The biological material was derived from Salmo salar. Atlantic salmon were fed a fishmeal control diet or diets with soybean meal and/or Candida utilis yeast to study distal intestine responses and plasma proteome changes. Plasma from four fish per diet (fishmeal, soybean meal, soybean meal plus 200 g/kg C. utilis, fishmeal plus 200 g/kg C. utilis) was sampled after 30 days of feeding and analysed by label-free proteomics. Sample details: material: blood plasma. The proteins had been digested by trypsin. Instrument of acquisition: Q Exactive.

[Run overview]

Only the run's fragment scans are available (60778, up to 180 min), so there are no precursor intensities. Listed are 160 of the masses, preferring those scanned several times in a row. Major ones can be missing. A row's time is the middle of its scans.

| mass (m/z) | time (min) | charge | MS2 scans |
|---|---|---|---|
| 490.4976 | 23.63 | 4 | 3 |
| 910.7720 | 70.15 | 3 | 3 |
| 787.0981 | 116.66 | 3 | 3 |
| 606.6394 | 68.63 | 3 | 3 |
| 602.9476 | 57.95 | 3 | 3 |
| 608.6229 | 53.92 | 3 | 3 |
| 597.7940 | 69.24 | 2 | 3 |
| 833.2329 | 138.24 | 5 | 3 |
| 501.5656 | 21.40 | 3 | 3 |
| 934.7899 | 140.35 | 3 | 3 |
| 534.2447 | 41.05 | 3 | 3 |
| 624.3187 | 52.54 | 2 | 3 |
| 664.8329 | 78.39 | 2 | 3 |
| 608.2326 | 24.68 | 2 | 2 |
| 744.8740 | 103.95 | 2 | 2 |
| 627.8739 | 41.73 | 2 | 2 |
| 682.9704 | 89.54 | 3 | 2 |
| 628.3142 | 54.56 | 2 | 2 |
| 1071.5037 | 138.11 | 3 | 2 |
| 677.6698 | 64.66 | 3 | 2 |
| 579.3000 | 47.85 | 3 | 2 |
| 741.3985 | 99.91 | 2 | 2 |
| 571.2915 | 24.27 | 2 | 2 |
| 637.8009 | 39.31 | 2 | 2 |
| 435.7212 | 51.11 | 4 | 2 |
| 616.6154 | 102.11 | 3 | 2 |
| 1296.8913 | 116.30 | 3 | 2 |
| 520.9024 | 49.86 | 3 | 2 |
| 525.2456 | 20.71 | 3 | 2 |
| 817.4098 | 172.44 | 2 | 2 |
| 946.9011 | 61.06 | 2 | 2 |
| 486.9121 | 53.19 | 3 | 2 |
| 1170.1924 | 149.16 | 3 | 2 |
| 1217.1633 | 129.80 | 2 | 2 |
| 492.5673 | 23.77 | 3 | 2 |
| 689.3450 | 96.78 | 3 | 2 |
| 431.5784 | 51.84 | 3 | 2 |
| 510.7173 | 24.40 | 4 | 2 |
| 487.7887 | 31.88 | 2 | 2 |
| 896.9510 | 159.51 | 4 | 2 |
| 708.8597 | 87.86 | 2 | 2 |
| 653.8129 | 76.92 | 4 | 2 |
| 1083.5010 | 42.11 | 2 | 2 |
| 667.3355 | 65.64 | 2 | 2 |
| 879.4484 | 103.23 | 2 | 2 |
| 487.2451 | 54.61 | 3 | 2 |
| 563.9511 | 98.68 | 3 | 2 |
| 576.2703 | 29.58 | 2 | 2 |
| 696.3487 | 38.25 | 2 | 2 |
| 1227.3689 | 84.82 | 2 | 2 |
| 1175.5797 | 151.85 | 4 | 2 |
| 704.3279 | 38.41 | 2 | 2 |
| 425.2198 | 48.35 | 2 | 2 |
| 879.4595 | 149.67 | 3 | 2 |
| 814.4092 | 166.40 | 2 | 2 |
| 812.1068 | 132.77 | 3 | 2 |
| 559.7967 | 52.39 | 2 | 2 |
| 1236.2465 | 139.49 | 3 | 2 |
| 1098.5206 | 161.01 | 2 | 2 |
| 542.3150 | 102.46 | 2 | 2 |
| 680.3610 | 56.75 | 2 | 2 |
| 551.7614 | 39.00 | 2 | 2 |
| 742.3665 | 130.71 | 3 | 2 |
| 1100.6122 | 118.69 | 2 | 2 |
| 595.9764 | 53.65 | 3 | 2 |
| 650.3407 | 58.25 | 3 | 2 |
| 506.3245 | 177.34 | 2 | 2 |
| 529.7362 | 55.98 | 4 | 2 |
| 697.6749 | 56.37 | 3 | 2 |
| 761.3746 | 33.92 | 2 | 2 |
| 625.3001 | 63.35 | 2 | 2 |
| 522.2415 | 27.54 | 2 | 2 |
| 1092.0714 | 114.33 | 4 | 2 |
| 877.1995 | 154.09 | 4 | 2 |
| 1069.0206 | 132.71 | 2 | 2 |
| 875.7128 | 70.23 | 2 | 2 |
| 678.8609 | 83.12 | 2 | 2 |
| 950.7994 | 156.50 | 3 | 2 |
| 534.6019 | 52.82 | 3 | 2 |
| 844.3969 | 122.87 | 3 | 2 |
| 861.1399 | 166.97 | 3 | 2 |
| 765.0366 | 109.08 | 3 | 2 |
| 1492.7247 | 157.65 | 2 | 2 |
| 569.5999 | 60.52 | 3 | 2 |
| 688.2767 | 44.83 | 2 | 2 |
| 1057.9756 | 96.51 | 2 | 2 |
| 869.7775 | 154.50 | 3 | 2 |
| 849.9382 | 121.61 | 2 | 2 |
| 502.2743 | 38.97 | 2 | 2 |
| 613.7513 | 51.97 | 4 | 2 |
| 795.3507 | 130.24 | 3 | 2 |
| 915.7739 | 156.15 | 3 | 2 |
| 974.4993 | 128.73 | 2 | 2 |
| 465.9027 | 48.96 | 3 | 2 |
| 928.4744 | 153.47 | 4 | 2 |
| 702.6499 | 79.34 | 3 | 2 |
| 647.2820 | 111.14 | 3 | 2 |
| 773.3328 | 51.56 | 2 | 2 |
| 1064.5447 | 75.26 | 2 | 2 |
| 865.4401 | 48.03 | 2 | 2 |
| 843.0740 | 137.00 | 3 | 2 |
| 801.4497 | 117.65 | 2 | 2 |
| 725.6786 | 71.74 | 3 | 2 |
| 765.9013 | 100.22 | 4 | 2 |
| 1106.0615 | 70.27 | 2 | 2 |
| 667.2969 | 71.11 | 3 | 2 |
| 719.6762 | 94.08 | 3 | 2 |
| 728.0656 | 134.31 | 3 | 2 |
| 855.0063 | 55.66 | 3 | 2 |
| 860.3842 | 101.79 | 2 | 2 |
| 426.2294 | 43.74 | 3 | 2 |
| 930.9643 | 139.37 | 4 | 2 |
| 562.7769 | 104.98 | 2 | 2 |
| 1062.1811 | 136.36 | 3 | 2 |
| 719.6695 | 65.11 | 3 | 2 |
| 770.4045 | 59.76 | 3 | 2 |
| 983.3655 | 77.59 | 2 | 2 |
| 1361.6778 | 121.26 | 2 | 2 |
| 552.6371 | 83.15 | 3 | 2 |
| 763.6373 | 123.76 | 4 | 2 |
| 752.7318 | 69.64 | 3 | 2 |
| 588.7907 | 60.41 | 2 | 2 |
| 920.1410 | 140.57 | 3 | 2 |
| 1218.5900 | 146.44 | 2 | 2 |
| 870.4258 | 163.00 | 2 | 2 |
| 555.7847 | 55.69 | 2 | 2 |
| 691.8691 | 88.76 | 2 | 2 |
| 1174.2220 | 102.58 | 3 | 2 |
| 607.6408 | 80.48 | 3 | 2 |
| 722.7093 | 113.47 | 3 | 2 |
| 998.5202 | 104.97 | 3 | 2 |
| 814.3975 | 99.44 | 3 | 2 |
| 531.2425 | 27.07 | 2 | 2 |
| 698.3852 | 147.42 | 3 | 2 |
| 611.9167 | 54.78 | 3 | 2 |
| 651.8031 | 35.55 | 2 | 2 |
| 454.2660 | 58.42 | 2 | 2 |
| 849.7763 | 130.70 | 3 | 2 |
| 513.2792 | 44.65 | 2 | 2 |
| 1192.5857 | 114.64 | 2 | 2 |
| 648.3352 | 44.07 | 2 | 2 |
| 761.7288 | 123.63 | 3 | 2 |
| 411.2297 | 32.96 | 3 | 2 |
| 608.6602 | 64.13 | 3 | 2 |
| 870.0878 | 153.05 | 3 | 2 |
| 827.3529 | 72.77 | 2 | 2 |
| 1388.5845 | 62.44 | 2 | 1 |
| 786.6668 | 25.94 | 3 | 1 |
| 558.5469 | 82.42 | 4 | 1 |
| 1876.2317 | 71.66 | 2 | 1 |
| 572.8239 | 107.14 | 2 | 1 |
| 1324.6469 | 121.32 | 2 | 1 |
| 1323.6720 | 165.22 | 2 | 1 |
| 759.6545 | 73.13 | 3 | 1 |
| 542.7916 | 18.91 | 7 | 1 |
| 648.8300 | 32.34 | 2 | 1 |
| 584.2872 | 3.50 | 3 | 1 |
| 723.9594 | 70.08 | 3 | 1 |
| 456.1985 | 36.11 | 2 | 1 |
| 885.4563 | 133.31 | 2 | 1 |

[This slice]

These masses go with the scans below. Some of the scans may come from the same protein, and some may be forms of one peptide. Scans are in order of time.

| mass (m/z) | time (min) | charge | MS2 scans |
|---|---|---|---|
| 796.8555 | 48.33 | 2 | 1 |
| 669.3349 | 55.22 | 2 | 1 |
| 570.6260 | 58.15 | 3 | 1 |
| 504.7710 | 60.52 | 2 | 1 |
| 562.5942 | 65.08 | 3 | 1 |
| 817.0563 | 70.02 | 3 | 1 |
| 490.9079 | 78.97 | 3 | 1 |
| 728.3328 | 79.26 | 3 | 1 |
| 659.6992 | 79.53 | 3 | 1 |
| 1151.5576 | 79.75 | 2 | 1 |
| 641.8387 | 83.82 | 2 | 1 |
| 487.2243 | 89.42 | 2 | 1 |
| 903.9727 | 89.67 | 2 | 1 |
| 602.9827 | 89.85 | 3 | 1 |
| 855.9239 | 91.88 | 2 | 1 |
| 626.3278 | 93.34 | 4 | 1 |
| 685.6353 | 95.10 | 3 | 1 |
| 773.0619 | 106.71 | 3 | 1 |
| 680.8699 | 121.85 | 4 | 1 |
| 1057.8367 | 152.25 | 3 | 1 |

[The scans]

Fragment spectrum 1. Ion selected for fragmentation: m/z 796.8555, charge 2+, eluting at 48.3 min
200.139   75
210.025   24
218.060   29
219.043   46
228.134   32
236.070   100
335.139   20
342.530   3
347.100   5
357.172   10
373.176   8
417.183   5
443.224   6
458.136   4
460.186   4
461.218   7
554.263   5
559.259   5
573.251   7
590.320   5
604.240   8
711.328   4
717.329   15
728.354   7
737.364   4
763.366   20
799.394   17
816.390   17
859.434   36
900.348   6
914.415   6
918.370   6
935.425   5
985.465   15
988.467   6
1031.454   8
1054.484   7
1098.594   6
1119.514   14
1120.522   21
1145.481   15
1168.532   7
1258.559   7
Candidate: NIEGQKEN[Deamidated]AC[Carbamidomethyl]LVC[Carbamidomethyl]G, probability 0.95
Fragment annotation:
* 200.14 = a2
* 218.06 = y2-H2O
* 228.13 = b2
* 236.07 = y2
* 335.14 = y3
* 347.10 = int. N[Deamidated]AC[Carbamidomethyl]
* 357.17 = b3
* 443.22 = int. EGQK
* 460.19 = int. N[Deamidated]AC[Carbamidomethyl]L
* 573.25 = b10^2
* 799.39 = b7
* 914.42 = b8
* 985.47 = b9
* 1145.48 = b10
* 1258.56 = b11

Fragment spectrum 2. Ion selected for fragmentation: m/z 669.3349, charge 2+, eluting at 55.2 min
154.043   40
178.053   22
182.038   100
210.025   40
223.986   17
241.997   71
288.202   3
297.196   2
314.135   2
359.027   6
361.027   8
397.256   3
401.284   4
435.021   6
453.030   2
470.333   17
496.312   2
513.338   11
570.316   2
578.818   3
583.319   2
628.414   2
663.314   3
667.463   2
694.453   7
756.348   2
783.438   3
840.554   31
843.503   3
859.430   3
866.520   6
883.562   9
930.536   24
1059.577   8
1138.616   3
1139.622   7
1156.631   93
Candidate: not identified

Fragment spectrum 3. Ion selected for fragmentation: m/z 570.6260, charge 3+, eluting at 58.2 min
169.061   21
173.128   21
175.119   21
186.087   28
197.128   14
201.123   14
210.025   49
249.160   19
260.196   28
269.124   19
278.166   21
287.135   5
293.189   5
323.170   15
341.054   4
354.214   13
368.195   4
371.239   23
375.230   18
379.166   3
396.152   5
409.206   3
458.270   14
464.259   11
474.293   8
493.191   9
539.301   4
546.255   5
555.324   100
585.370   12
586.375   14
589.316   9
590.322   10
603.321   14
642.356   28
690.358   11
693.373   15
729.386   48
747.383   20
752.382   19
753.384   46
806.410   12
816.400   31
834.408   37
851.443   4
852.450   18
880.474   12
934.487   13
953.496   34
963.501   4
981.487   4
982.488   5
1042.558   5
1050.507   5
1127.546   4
Candidate: FRDIASGSFSSPSPVR, probability 0.99
Fragment annotation:
* 175.12 = y1
* 197.13 = int. PV
* 278.17 = y5^2
* 354.21 = y3-NH3
* 371.24 = y3
* 458.27 = y4
* 555.32 = y5
* 603.32 = b5
* 642.36 = y6
* 690.36 = b6
* 729.39 = y7
* 747.38 = b7
* 806.41 = a8
* 816.40 = b8-H2O
* 834.41 = b8
* 963.50 = y9
* 981.49 = b9
* 1050.51 = b10-H2O
Further peaks fit a co-eluting peptide: GQTVYDVDLK, charge 2, m/z 569.29; its peaks: b2 186.09, y2 260.20, b3 287.14, y4 474.29, y5 589.32, y6 752.38

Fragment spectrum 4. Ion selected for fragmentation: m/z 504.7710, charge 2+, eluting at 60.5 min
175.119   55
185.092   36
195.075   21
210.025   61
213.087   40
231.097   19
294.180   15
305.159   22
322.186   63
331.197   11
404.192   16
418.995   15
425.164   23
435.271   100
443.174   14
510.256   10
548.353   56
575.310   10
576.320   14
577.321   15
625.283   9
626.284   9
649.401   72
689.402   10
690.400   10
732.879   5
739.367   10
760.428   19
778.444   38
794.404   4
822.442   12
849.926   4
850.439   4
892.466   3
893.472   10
Candidate: ETETIIFR, probability 0.99
Fragment annotation:
* 175.12 = y1
* 213.09 = b2-H2O
* 231.10 = b2
* 305.16 = y2-NH3
* 322.19 = y2
* 435.27 = y3
* 443.17 = b4-H2O
* 548.35 = y4
* 649.40 = y5
* 760.43 = y6-H2O
* 778.44 = y6

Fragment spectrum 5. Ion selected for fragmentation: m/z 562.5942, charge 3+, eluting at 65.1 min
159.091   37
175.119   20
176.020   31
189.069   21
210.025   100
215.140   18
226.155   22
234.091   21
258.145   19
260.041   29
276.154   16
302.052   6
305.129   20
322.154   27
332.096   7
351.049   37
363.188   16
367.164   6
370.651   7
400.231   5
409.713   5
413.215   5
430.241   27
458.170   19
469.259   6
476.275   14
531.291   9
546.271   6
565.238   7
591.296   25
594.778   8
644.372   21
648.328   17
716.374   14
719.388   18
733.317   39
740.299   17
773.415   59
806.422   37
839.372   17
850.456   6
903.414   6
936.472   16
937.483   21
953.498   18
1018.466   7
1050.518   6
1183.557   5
Candidate: C[Carbamidomethyl]TELDNFSKDLSEK, probability 0.99
Fragment annotation:
* 234.09 = a2
* 258.15 = y2-H2O
* 276.15 = y2
* 363.19 = y3
* 476.28 = y4
* 591.30 = y5
* 648.33 = y11^2
* 719.39 = y6
* 806.42 = y7
* 936.47 = y8-NH3
* 953.50 = y8
* 1050.52 = y9-NH3

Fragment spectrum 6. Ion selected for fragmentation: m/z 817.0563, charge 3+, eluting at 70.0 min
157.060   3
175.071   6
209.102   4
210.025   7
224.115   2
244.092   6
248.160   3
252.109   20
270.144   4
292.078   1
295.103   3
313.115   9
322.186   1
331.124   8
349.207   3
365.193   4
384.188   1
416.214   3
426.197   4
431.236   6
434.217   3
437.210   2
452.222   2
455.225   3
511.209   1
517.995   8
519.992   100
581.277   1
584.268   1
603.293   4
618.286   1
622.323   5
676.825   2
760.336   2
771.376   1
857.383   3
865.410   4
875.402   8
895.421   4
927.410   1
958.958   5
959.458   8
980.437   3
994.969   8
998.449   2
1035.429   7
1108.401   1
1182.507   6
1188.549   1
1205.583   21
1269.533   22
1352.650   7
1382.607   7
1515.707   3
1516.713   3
Candidate: SSSSIAGATTAYFPKDQDC[Carbamidomethyl]LTTK, probability 0.90
Fragment annotation:
* 157.06 = b2-H2O
* 175.07 = b2
* 244.09 = b3-H2O
* 248.16 = y2
* 331.12 = b4-H2O
* 349.21 = y3
* 584.27 = int. PKDQD
* 603.29 = y10^2
* 622.32 = y5
* 676.83 = y11^2
* 865.41 = y7
* 958.96 = y17^2
* 959.46 = y17^2 iso1
* 980.44 = y8
* 1188.55 = y10-NH3
* 1205.58 = y10
* 1352.65 = y11
* 1515.71 = y12
* 1516.71 = y12 iso1

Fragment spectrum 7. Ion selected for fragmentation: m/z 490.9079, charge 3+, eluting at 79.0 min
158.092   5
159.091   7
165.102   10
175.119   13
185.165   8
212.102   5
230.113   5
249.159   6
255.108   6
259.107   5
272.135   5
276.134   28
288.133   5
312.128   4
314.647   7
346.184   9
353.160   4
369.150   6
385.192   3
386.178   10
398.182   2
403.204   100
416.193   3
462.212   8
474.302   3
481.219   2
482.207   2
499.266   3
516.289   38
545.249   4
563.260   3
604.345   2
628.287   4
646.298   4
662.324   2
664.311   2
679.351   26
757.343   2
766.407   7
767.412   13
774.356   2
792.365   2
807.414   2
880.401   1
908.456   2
Candidate: FQWTTQYIGGNR, probability 0.99
Fragment annotation:
* 158.09 = y1-NH3
* 159.09 = imm. W
* 175.12 = y1
* 212.10 = int. TQ-H2O
* 230.11 = int. TQ
* 259.11 = b2-NH3
* 272.14 = y2-NH3
* 276.13 = b2
* 288.13 = int. WT
* 346.18 = y3
* 385.19 = y4-H2O
* 386.18 = y4-NH3
* 398.18 = int. QWT-H2O
* 403.20 = y4
* 416.19 = int. QWT
* 462.21 = b3
* 499.27 = y5-NH3
* 516.29 = y5
* 545.25 = b4-H2O
* 563.26 = b4
* 646.30 = b5-H2O
* 662.32 = y11^2
* 664.31 = b5
* 679.35 = y6
* 774.36 = b6-H2O
* 792.37 = b6
* 807.41 = y7
* 908.46 = y8

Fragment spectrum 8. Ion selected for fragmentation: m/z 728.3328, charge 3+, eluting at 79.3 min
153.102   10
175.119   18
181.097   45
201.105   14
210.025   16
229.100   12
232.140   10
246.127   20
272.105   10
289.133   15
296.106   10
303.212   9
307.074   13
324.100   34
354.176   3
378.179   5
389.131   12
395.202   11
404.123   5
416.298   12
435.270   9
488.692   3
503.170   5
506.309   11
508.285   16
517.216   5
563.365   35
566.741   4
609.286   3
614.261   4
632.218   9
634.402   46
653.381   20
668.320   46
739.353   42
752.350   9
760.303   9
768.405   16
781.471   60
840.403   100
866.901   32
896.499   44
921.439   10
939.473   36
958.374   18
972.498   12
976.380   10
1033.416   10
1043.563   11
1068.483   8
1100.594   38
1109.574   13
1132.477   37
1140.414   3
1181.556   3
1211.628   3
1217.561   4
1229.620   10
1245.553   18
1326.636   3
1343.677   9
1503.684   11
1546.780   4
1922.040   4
Candidate: YC[Carbamidomethyl]KPMC[Carbamidomethyl]NEGFDFAFLRK, probability 0.99
Fragment annotation:
* 296.11 = a2
* 303.21 = y2
* 324.10 = b2
* 389.13 = int. PMC[Carbamidomethyl]
* 404.12 = int. C[Carbamidomethyl]NE
* 416.30 = y3
* 503.17 = int. PMC[Carbamidomethyl]N
* 563.37 = y4
* 632.22 = int. PMC[Carbamidomethyl]NE
* 634.40 = y5
* 752.35 = y12^2
* 781.47 = y6
* 896.50 = y7
* 921.44 = y15-H2O^2
* 1043.56 = y8
* 1100.59 = y9
* 1140.41 = b9
* 1211.63 = y10-H2O
* 1229.62 = y10
* 1326.64 = y11-NH3
* 1343.68 = y11
* 1503.68 = y12

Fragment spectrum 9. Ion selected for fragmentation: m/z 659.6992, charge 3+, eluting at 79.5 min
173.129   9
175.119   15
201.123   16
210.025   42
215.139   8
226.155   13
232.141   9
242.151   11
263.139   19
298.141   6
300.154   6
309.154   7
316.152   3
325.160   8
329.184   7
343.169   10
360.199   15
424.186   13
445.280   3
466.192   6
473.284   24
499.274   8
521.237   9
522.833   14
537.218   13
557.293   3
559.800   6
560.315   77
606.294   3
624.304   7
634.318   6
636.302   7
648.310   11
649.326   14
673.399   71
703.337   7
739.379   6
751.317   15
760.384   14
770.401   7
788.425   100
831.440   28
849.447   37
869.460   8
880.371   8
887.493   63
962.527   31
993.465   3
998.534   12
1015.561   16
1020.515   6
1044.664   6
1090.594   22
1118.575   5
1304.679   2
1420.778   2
Candidate: KPPPNDLSLQVDLSIQGR, probability 0.99
Fragment annotation:
* 173.13 = int. LS-CO
* 175.12 = y1
* 201.12 = int. LS
* 226.16 = b2
* 232.14 = y2
* 242.15 = int. LQ
* 298.14 = int. DLS-H2O
* 309.15 = int. PPN
* 316.15 = int. DLS
* 329.18 = int. SLQ
* 343.17 = y3-NH3
* 360.20 = y3
* 424.19 = int. PPND
* 473.28 = y4
* 499.27 = y9-H2O^2
* 521.24 = int. PPPND
* 560.32 = y5
* 634.32 = int. PPPNDL
* 649.33 = b6
* 673.40 = y6
* 788.43 = y7
* 831.44 = b8-H2O
* 849.45 = b8
* 887.49 = y8
* 962.53 = b9
* 998.53 = y9-NH3
* 1015.56 = y9
* 1090.59 = b10
* 1304.68 = b12

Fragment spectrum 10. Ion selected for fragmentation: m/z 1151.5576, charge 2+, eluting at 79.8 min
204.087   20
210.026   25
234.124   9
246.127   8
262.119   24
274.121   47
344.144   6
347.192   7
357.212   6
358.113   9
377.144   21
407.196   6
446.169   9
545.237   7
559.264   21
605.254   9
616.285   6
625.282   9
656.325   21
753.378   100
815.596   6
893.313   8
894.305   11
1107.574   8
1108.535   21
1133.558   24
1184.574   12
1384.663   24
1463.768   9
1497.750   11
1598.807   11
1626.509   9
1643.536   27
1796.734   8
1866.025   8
Candidate: NFDLDVTIAESSEKPPPDAEK, probability 0.99
Fragment annotation:
* 234.12 = a2
* 262.12 = b2
* 344.14 = int. DLD
* 347.19 = y3
* 377.14 = b3
* 559.26 = y5
* 605.25 = b5
* 656.33 = y6
* 753.38 = y7
* 1184.57 = y11
* 1384.66 = y13
* 1497.75 = y14
* 1598.81 = y15

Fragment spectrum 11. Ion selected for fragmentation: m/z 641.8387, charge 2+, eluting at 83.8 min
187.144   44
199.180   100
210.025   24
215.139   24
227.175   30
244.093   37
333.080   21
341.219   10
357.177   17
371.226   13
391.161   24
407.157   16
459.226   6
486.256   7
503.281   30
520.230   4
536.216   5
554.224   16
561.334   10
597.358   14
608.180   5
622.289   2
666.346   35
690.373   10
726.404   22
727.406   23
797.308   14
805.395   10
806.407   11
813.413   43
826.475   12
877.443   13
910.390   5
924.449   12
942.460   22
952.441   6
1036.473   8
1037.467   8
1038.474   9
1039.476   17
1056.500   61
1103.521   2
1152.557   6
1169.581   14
Candidate: ILNEFYNELK, probability 0.99
Fragment annotation:
* 199.18 = a2
* 227.18 = b2
* 244.09 = int. NE
* 341.22 = b3
* 357.18 = int. LNE
* 371.23 = y3-H2O
* 391.16 = int. NEF
* 407.16 = int. YNE
* 486.26 = y4-NH3
* 503.28 = y4
* 554.22 = int. NEFY
* 666.35 = y5
* 813.41 = y6
* 924.45 = y7-H2O
* 942.46 = y7
* 1039.48 = y8-NH3
* 1056.50 = y8
* 1152.56 = y9-NH3
* 1169.58 = y9

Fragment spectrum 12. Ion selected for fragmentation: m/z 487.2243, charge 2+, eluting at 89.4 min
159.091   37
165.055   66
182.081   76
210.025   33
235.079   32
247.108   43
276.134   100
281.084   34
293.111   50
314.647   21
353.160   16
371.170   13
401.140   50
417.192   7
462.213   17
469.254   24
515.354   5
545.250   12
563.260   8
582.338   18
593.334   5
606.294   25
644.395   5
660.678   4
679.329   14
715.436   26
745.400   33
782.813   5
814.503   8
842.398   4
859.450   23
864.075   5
Compared with scan 7, the neutral mass is about 497.27 Da lighter. The peaks in common include that scan's b2, b3 and b4. Shifted by that mass: that scan's y6 to 182.08 (y1 here).
Candidate: FQWTTQY, probability 0.95
Fragment annotation:
* 159.09 = imm. W
* 182.08 = y1
* 276.13 = b2
* 293.11 = y2-NH3
* 462.21 = b3
* 545.25 = b4-H2O
* 563.26 = b4

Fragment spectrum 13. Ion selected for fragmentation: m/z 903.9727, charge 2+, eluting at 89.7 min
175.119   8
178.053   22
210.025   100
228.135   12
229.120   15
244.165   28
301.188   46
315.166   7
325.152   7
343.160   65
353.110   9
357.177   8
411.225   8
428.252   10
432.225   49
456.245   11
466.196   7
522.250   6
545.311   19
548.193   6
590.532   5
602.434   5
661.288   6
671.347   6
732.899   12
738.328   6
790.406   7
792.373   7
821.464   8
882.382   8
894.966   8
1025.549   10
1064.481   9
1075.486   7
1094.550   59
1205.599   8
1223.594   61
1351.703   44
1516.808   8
Candidate: GGLDLKEGTDYLIMGPK, probability 0.99
Fragment annotation:
* 228.14 = b3
* 229.12 = int. LD
* 244.17 = y2
* 301.19 = y3
* 315.17 = a4
* 325.15 = b4-H2O
* 343.16 = b4
* 428.25 = a5
* 432.23 = y4
* 456.25 = b5
* 545.31 = y5
* 732.90 = y13^2
* 790.41 = y14^2
* 821.46 = y7
* 894.97 = precursor-H2O^2
* 1094.55 = y10
* 1205.60 = y11-H2O
* 1223.59 = y11
* 1351.70 = y12

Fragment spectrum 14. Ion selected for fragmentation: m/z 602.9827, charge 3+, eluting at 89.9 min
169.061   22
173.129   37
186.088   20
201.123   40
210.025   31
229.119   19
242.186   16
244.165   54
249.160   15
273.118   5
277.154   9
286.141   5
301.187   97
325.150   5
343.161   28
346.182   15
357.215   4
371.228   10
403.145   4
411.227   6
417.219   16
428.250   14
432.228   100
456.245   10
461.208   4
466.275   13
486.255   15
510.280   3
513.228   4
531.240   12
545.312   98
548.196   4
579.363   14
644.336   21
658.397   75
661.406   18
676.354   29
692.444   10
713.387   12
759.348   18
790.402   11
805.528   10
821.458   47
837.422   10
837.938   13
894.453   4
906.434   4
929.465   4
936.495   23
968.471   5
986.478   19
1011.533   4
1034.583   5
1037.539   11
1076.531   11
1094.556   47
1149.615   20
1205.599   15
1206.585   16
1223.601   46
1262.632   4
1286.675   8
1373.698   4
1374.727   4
The same neutral mass as scan 13, in a different charge state and at about the same time. Recurring here: that scan's y2, y3, y4, y5, y7, y10, y11 and y14^2.
Candidate: GGLDLKEGTDYLIMGPK, probability 0.99
Fragment annotation:
* 201.12 = int. LD-CO
* 229.12 = int. LD
* 242.19 = int. LK
* 244.17 = y2
* 249.16 = int. YL-CO
* 277.15 = int. YL
* 286.14 = int. GLD
* 301.19 = y3
* 325.15 = b4-H2O
* 343.16 = b4
* 357.22 = int. DLK
* 371.23 = int. LKE
* 403.15 = int. EGTD
* 411.23 = y7^2
* 428.25 = a5
* 432.23 = y4
* 456.25 = b5
* 486.26 = int. DLKE
* 545.31 = y5
* 658.40 = y6
* 676.35 = y12^2
* 713.39 = b7
* 790.40 = y14^2
* 821.46 = y7
* 837.94 = y15-H2O^2
* 936.50 = y8
* 968.47 = b10-H2O
* 986.48 = b10
* 1037.54 = y9
* 1076.53 = y10-H2O
* 1094.56 = y10
* 1205.60 = y11-H2O
* 1206.59 = y11-NH3
* 1223.60 = y11
* 1262.63 = b12

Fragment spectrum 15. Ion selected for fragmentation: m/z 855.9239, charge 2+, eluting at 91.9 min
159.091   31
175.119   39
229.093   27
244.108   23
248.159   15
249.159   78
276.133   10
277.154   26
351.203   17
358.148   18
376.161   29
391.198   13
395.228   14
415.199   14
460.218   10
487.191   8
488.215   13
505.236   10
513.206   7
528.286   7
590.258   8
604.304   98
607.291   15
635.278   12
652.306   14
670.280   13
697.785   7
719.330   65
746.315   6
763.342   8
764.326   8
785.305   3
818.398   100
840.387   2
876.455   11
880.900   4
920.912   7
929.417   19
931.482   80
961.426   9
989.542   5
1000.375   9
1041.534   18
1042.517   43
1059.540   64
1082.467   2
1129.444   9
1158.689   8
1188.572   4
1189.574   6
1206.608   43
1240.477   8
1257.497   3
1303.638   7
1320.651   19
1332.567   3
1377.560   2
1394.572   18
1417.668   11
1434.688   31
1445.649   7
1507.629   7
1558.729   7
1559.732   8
Candidate: YINNFQIVDNLSDR, probability 0.99
Fragment annotation:
* 175.12 = y1
* 229.09 = int. NN
* 249.16 = a2
* 276.13 = int. FQ
* 277.15 = b2
* 376.16 = int. NNF
* 391.20 = b3
* 488.22 = b4-NH3
* 505.24 = b4
* 604.30 = y5
* 635.28 = b5-NH3
* 652.31 = b5
* 719.33 = y6
* 763.34 = b6-NH3
* 818.40 = y7
* 931.48 = y8
* 1041.53 = y9-H2O
* 1042.52 = y9-NH3
* 1059.54 = y9
* 1189.57 = y10-NH3
* 1206.61 = y10
* 1320.65 = y11
* 1417.67 = y12-NH3
* 1434.69 = y12

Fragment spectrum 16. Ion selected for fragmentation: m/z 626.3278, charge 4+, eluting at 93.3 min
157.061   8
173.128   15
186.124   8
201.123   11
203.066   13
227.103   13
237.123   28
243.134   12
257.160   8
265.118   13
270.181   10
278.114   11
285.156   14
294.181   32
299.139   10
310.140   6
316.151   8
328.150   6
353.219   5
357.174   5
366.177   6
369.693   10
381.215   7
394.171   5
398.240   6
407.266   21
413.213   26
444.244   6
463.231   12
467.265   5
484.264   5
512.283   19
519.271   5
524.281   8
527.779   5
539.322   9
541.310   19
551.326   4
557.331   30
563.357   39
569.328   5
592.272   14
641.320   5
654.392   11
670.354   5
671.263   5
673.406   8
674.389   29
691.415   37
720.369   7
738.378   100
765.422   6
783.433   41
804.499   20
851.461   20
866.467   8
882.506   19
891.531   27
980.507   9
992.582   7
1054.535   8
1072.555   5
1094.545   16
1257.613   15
Candidate: GKGQGILEVVTYYNELPEVHEK, probability 0.99
Fragment annotation:
* 186.12 = b2
* 357.17 = int. NEL
* 366.18 = int. EVH
* 369.69 = y6^2
* 413.21 = y3
* 463.23 = int. PEVH
* 512.28 = y4
* 524.28 = b6-NH3
* 541.31 = b6
* 592.27 = int. PEVHE
* 641.32 = y5
* 654.39 = b7
* 720.37 = y6-H2O
* 738.38 = y6
* 765.42 = b8-H2O
* 783.43 = b8
* 851.46 = y7
* 882.51 = b9
* 980.51 = y8
* 1094.55 = y9
* 1257.61 = y10
Further peaks fit a co-eluting peptide: SDIKLPETTSIQGVIFK, charge 3, m/z 626.02; its peaks: b2 203.07, y2 294.18, b3 316.15, y3 407.27, b4 444.24, b5 557.33, y5 563.36, y6 691.42, y7 804.50, y8 891.53, y9 992.58, b10 1072.56

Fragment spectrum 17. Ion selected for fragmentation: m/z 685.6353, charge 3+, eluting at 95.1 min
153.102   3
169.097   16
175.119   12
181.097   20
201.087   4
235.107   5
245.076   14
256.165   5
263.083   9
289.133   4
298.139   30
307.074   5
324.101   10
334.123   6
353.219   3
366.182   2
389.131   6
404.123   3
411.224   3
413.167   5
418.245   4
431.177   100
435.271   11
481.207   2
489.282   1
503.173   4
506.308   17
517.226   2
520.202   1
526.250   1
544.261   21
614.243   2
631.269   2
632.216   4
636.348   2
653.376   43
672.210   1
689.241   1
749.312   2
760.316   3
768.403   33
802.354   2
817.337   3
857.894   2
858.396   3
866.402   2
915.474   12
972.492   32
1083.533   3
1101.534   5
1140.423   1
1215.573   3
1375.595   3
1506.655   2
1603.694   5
Compared with scan 8, the neutral mass is about 128.09 Da lighter. Recurring here: scan 8's b2 and b9. Shifted by that mass: scan 8's y2 to 175.12 (y1 here), y4 to 435.27 (y3 here), y5 to 506.31 (y4 here), y6 to 653.38 (y5 here), y7 to 768.40 (y6 here).
Candidate: YC[Carbamidomethyl]KPMC[Carbamidomethyl]NEGFDFAFLR, probability 0.99
Fragment annotation:
* 175.12 = y1
* 289.13 = int. C[Carbamidomethyl]K
* 324.10 = b2
* 366.18 = int. FAF
* 389.13 = int. PMC[Carbamidomethyl]
* 404.12 = int. C[Carbamidomethyl]NE
* 418.25 = y3-NH3
* 435.27 = y3
* 481.21 = int. FDFA
* 489.28 = y4-NH3
* 503.17 = int. PMC[Carbamidomethyl]N
* 506.31 = y4
* 517.23 = int. C[Carbamidomethyl]KPM
* 632.22 = int. PMC[Carbamidomethyl]NE
* 636.35 = y5-NH3
* 653.38 = y5
* 689.24 = int. PMC[Carbamidomethyl]NEG
* 768.40 = y6
* 802.35 = y13^2
* 857.89 = y14-NH3^2
* 858.40 = y14-NH3^2 iso1
* 866.40 = y14^2
* 915.47 = y7
* 972.49 = y8
* 1083.53 = y9-H2O
* 1101.53 = y9
* 1140.42 = b9
* 1215.57 = y10
* 1506.66 = y12
* 1603.69 = y13

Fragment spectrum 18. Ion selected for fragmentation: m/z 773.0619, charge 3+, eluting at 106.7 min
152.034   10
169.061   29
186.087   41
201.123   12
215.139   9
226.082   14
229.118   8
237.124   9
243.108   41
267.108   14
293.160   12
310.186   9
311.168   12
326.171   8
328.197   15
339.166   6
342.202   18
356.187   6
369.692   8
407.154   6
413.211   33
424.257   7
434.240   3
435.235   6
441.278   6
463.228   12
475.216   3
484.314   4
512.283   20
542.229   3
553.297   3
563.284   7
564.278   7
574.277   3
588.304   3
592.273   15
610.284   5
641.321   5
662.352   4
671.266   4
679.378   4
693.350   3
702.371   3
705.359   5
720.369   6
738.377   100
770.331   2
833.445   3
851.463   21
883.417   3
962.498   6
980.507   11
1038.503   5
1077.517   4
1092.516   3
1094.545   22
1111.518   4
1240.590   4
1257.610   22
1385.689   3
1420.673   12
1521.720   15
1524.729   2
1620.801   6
Compared with scan 16, this peptide measures about 185.12 Da lighter. Recurring here: scan 16's y4, y5, y6, y6^2, y7, y8, y9 and y10.
Candidate: GQGILEVVTYYNELPEVHEK, probability 0.99
Fragment annotation:
* 169.06 = b2-NH3
* 186.09 = b2
* 201.12 = int. VT
* 226.08 = b3-NH3
* 229.12 = int. EV
* 243.11 = b3
* 267.11 = int. HE
* 326.17 = int. PEV
* 339.17 = b4-NH3
* 342.20 = int. LEV
* 369.69 = y6^2
* 407.15 = int. YNE
* 413.21 = y3
* 463.23 = int. PEVH
* 512.28 = y4
* 592.27 = int. PEVHE
* 641.32 = y5
* 679.38 = b7-H2O
* 720.37 = y6-H2O
* 738.38 = y6
* 833.45 = y7-H2O
* 851.46 = y7
* 962.50 = y8-H2O
* 980.51 = y8
* 1077.52 = y9-NH3
* 1094.55 = y9
* 1240.59 = y10-NH3
* 1257.61 = y10
* 1420.67 = y11
* 1521.72 = y12
* 1620.80 = y13

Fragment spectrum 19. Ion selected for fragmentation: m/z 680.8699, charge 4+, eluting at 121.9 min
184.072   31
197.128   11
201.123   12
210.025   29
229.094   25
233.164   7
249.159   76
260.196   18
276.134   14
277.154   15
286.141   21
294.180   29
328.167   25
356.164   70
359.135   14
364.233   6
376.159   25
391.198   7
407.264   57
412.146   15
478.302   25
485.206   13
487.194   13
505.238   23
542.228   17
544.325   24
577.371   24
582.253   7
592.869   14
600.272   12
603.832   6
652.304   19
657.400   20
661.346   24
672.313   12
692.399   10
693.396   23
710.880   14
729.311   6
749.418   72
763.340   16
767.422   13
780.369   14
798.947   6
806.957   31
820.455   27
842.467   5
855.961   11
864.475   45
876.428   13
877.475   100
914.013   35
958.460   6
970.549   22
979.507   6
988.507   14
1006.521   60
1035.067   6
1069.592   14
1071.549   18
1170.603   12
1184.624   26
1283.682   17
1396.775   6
Candidate: YINNFQIVDNLSDRGSLIIHLFK at M+1, probability 0.98
Fragment annotation:
* 249.16 = a2
* 277.15 = b2
* 294.18 = y2
* 364.23 = int. IIH
* 376.16 = int. NNF
* 391.20 = b3
* 407.26 = y3
* 505.24 = b4
* 544.33 = y4
* 652.30 = b5
* 657.40 = y5
* 693.40 = y12^2
* 763.34 = b6-NH3
* 780.37 = b6
* 806.96 = y14^2
* 855.96 = y15-NH3^2
* 864.48 = y15^2
* 876.43 = b7-NH3
* 914.01 = y16^2
* 970.55 = y17^2

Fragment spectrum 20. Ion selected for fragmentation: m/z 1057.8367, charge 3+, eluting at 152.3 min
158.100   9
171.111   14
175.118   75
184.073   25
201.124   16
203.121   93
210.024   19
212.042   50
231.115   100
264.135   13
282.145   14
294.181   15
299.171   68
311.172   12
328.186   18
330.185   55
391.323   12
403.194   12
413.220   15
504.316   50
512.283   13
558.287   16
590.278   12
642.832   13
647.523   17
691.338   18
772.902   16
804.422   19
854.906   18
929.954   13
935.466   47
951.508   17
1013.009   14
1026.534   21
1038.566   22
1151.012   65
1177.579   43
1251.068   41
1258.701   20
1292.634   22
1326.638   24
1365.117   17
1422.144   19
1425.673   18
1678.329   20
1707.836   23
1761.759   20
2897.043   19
Candidate: MVVLDISLPTGFVPENEDLEMLTNSVDR and a calcium ion in place of two protons (+37.947 Da), position not fixed by the fragments, probability 0.40; alternatively none of these, probability 0.60
Fragment annotation:
* 175.12 = y1
* 201.12 = int. IS
* 203.12 = a2
* 231.12 = b2
* 328.19 = int. VLD
* 330.19 = b3
* 558.29 = b5
* 590.28 = y5
* 691.34 = y6
* 804.42 = y7
* 935.47 = y8
* 1151.01 = y20^2
* 1177.58 = y10
* 1251.07 = y22^2
* 1292.63 = y11
* 1365.12 = y24^2

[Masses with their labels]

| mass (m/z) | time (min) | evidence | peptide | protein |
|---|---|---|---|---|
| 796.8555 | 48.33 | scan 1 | NIEGQKEN[Deamidated]AC[Carbamidomethyl]LVC[Carbamidomethyl]G | Uncharacterized protein si:ch1073-126c3.2 (A0A1S3SDM0) |
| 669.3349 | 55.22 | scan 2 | no label | - |
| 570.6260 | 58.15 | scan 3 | FRDIASGSFSSPSPVR | Cartilage acidic protein 1 isoform X1 (A0A1S3QEX0) |
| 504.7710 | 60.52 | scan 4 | ETETIIFR | Venom factor isoform X1 (A0ABM3DZ83) |
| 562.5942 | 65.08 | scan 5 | C[Carbamidomethyl]TELDNFSKDLSEK | Venom factor isoform X1 (A0ABM3DZ83) |
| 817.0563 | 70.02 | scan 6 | SSSSIAGATTAYFPKDQDC[Carbamidomethyl]LTTK | Uncharacterized protein si:ch1073-126c3.2 (A0A1S3SDM0) |
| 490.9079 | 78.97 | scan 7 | FQWTTQYIGGNR | Uncharacterized protein si:ch1073-126c3.2 (A0A1S3SDM0) |
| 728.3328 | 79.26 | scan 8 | YC[Carbamidomethyl]KPMC[Carbamidomethyl]NEGFDFAFLRK | Uncharacterized protein si:ch1073-126c3.2 (A0A1S3SDM0) |
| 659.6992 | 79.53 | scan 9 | KPPPNDLSLQVDLSIQGR | Venom factor isoform X1 (A0ABM3DZ83) |
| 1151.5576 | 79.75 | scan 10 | NFDLDVTIAESSEKPPPDAEK | Venom factor isoform X1 (A0ABM3DZ83) |
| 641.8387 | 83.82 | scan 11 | ILNEFYNELK | Uncharacterized protein si:ch1073-126c3.2 (A0A1S3SDM0) |
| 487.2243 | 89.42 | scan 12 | FQWTTQY | Uncharacterized protein si:ch1073-126c3.2 (A0A1S3SDM0) |
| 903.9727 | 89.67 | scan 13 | GGLDLKEGTDYLIMGPK | Venom factor isoform X1 (A0ABM3DZ83) |
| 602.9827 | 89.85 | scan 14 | GGLDLKEGTDYLIMGPK | Venom factor isoform X1 (A0ABM3DZ83) |
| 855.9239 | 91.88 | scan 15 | YINNFQIVDNLSDR | Venom factor isoform X1 (A0ABM3DZ83) |
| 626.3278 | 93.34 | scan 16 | GKGQGILEVVTYYNELPEVHEK | Venom factor isoform X1 (A0ABM3DZ83) |
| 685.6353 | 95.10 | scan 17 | YC[Carbamidomethyl]KPMC[Carbamidomethyl]NEGFDFAFLR | Uncharacterized protein si:ch1073-126c3.2 (A0A1S3SDM0) |
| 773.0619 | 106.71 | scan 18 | GQGILEVVTYYNELPEVHEK | Venom factor isoform X1 (A0ABM3DZ83) |
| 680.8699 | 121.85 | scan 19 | YINNFQIVDNLSDRGSLIIHLFK at M+1 | Venom factor isoform X1 (A0ABM3DZ83) |
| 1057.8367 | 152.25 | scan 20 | MVVLDISLPTGFVPENEDLEMLTNSVDR plus a calcium ion in place of two protons (+37.947 Da), site not determined (only a guess) | Venom factor isoform X1 (A0ABM3DZ83), if the peptide is right |

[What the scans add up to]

- Scans 1, 6, 7, 8, 11, 12 and 17: 7 peptides of Uncharacterized protein si:ch1073-126c3.2 (si:ch1073-126c3.2, A0A1S3SDM0). These scans cover residues 119-135, 148-159, 166-188 and 197-220 of its 220 residues.
- Scans 4, 5, 9, 10, 13, 14, 15, 16, 18 and 19: 9 peptides of Venom factor isoform X1 (LOC106592053, A0ABM3DZ83). These scans cover residues 1393-1410, 1442-1463, 1468-1488, 1534-1556, 1561-1568, 1698-1714 and 1756-1769 of its 1774 residues. Scan 20 may belong here too.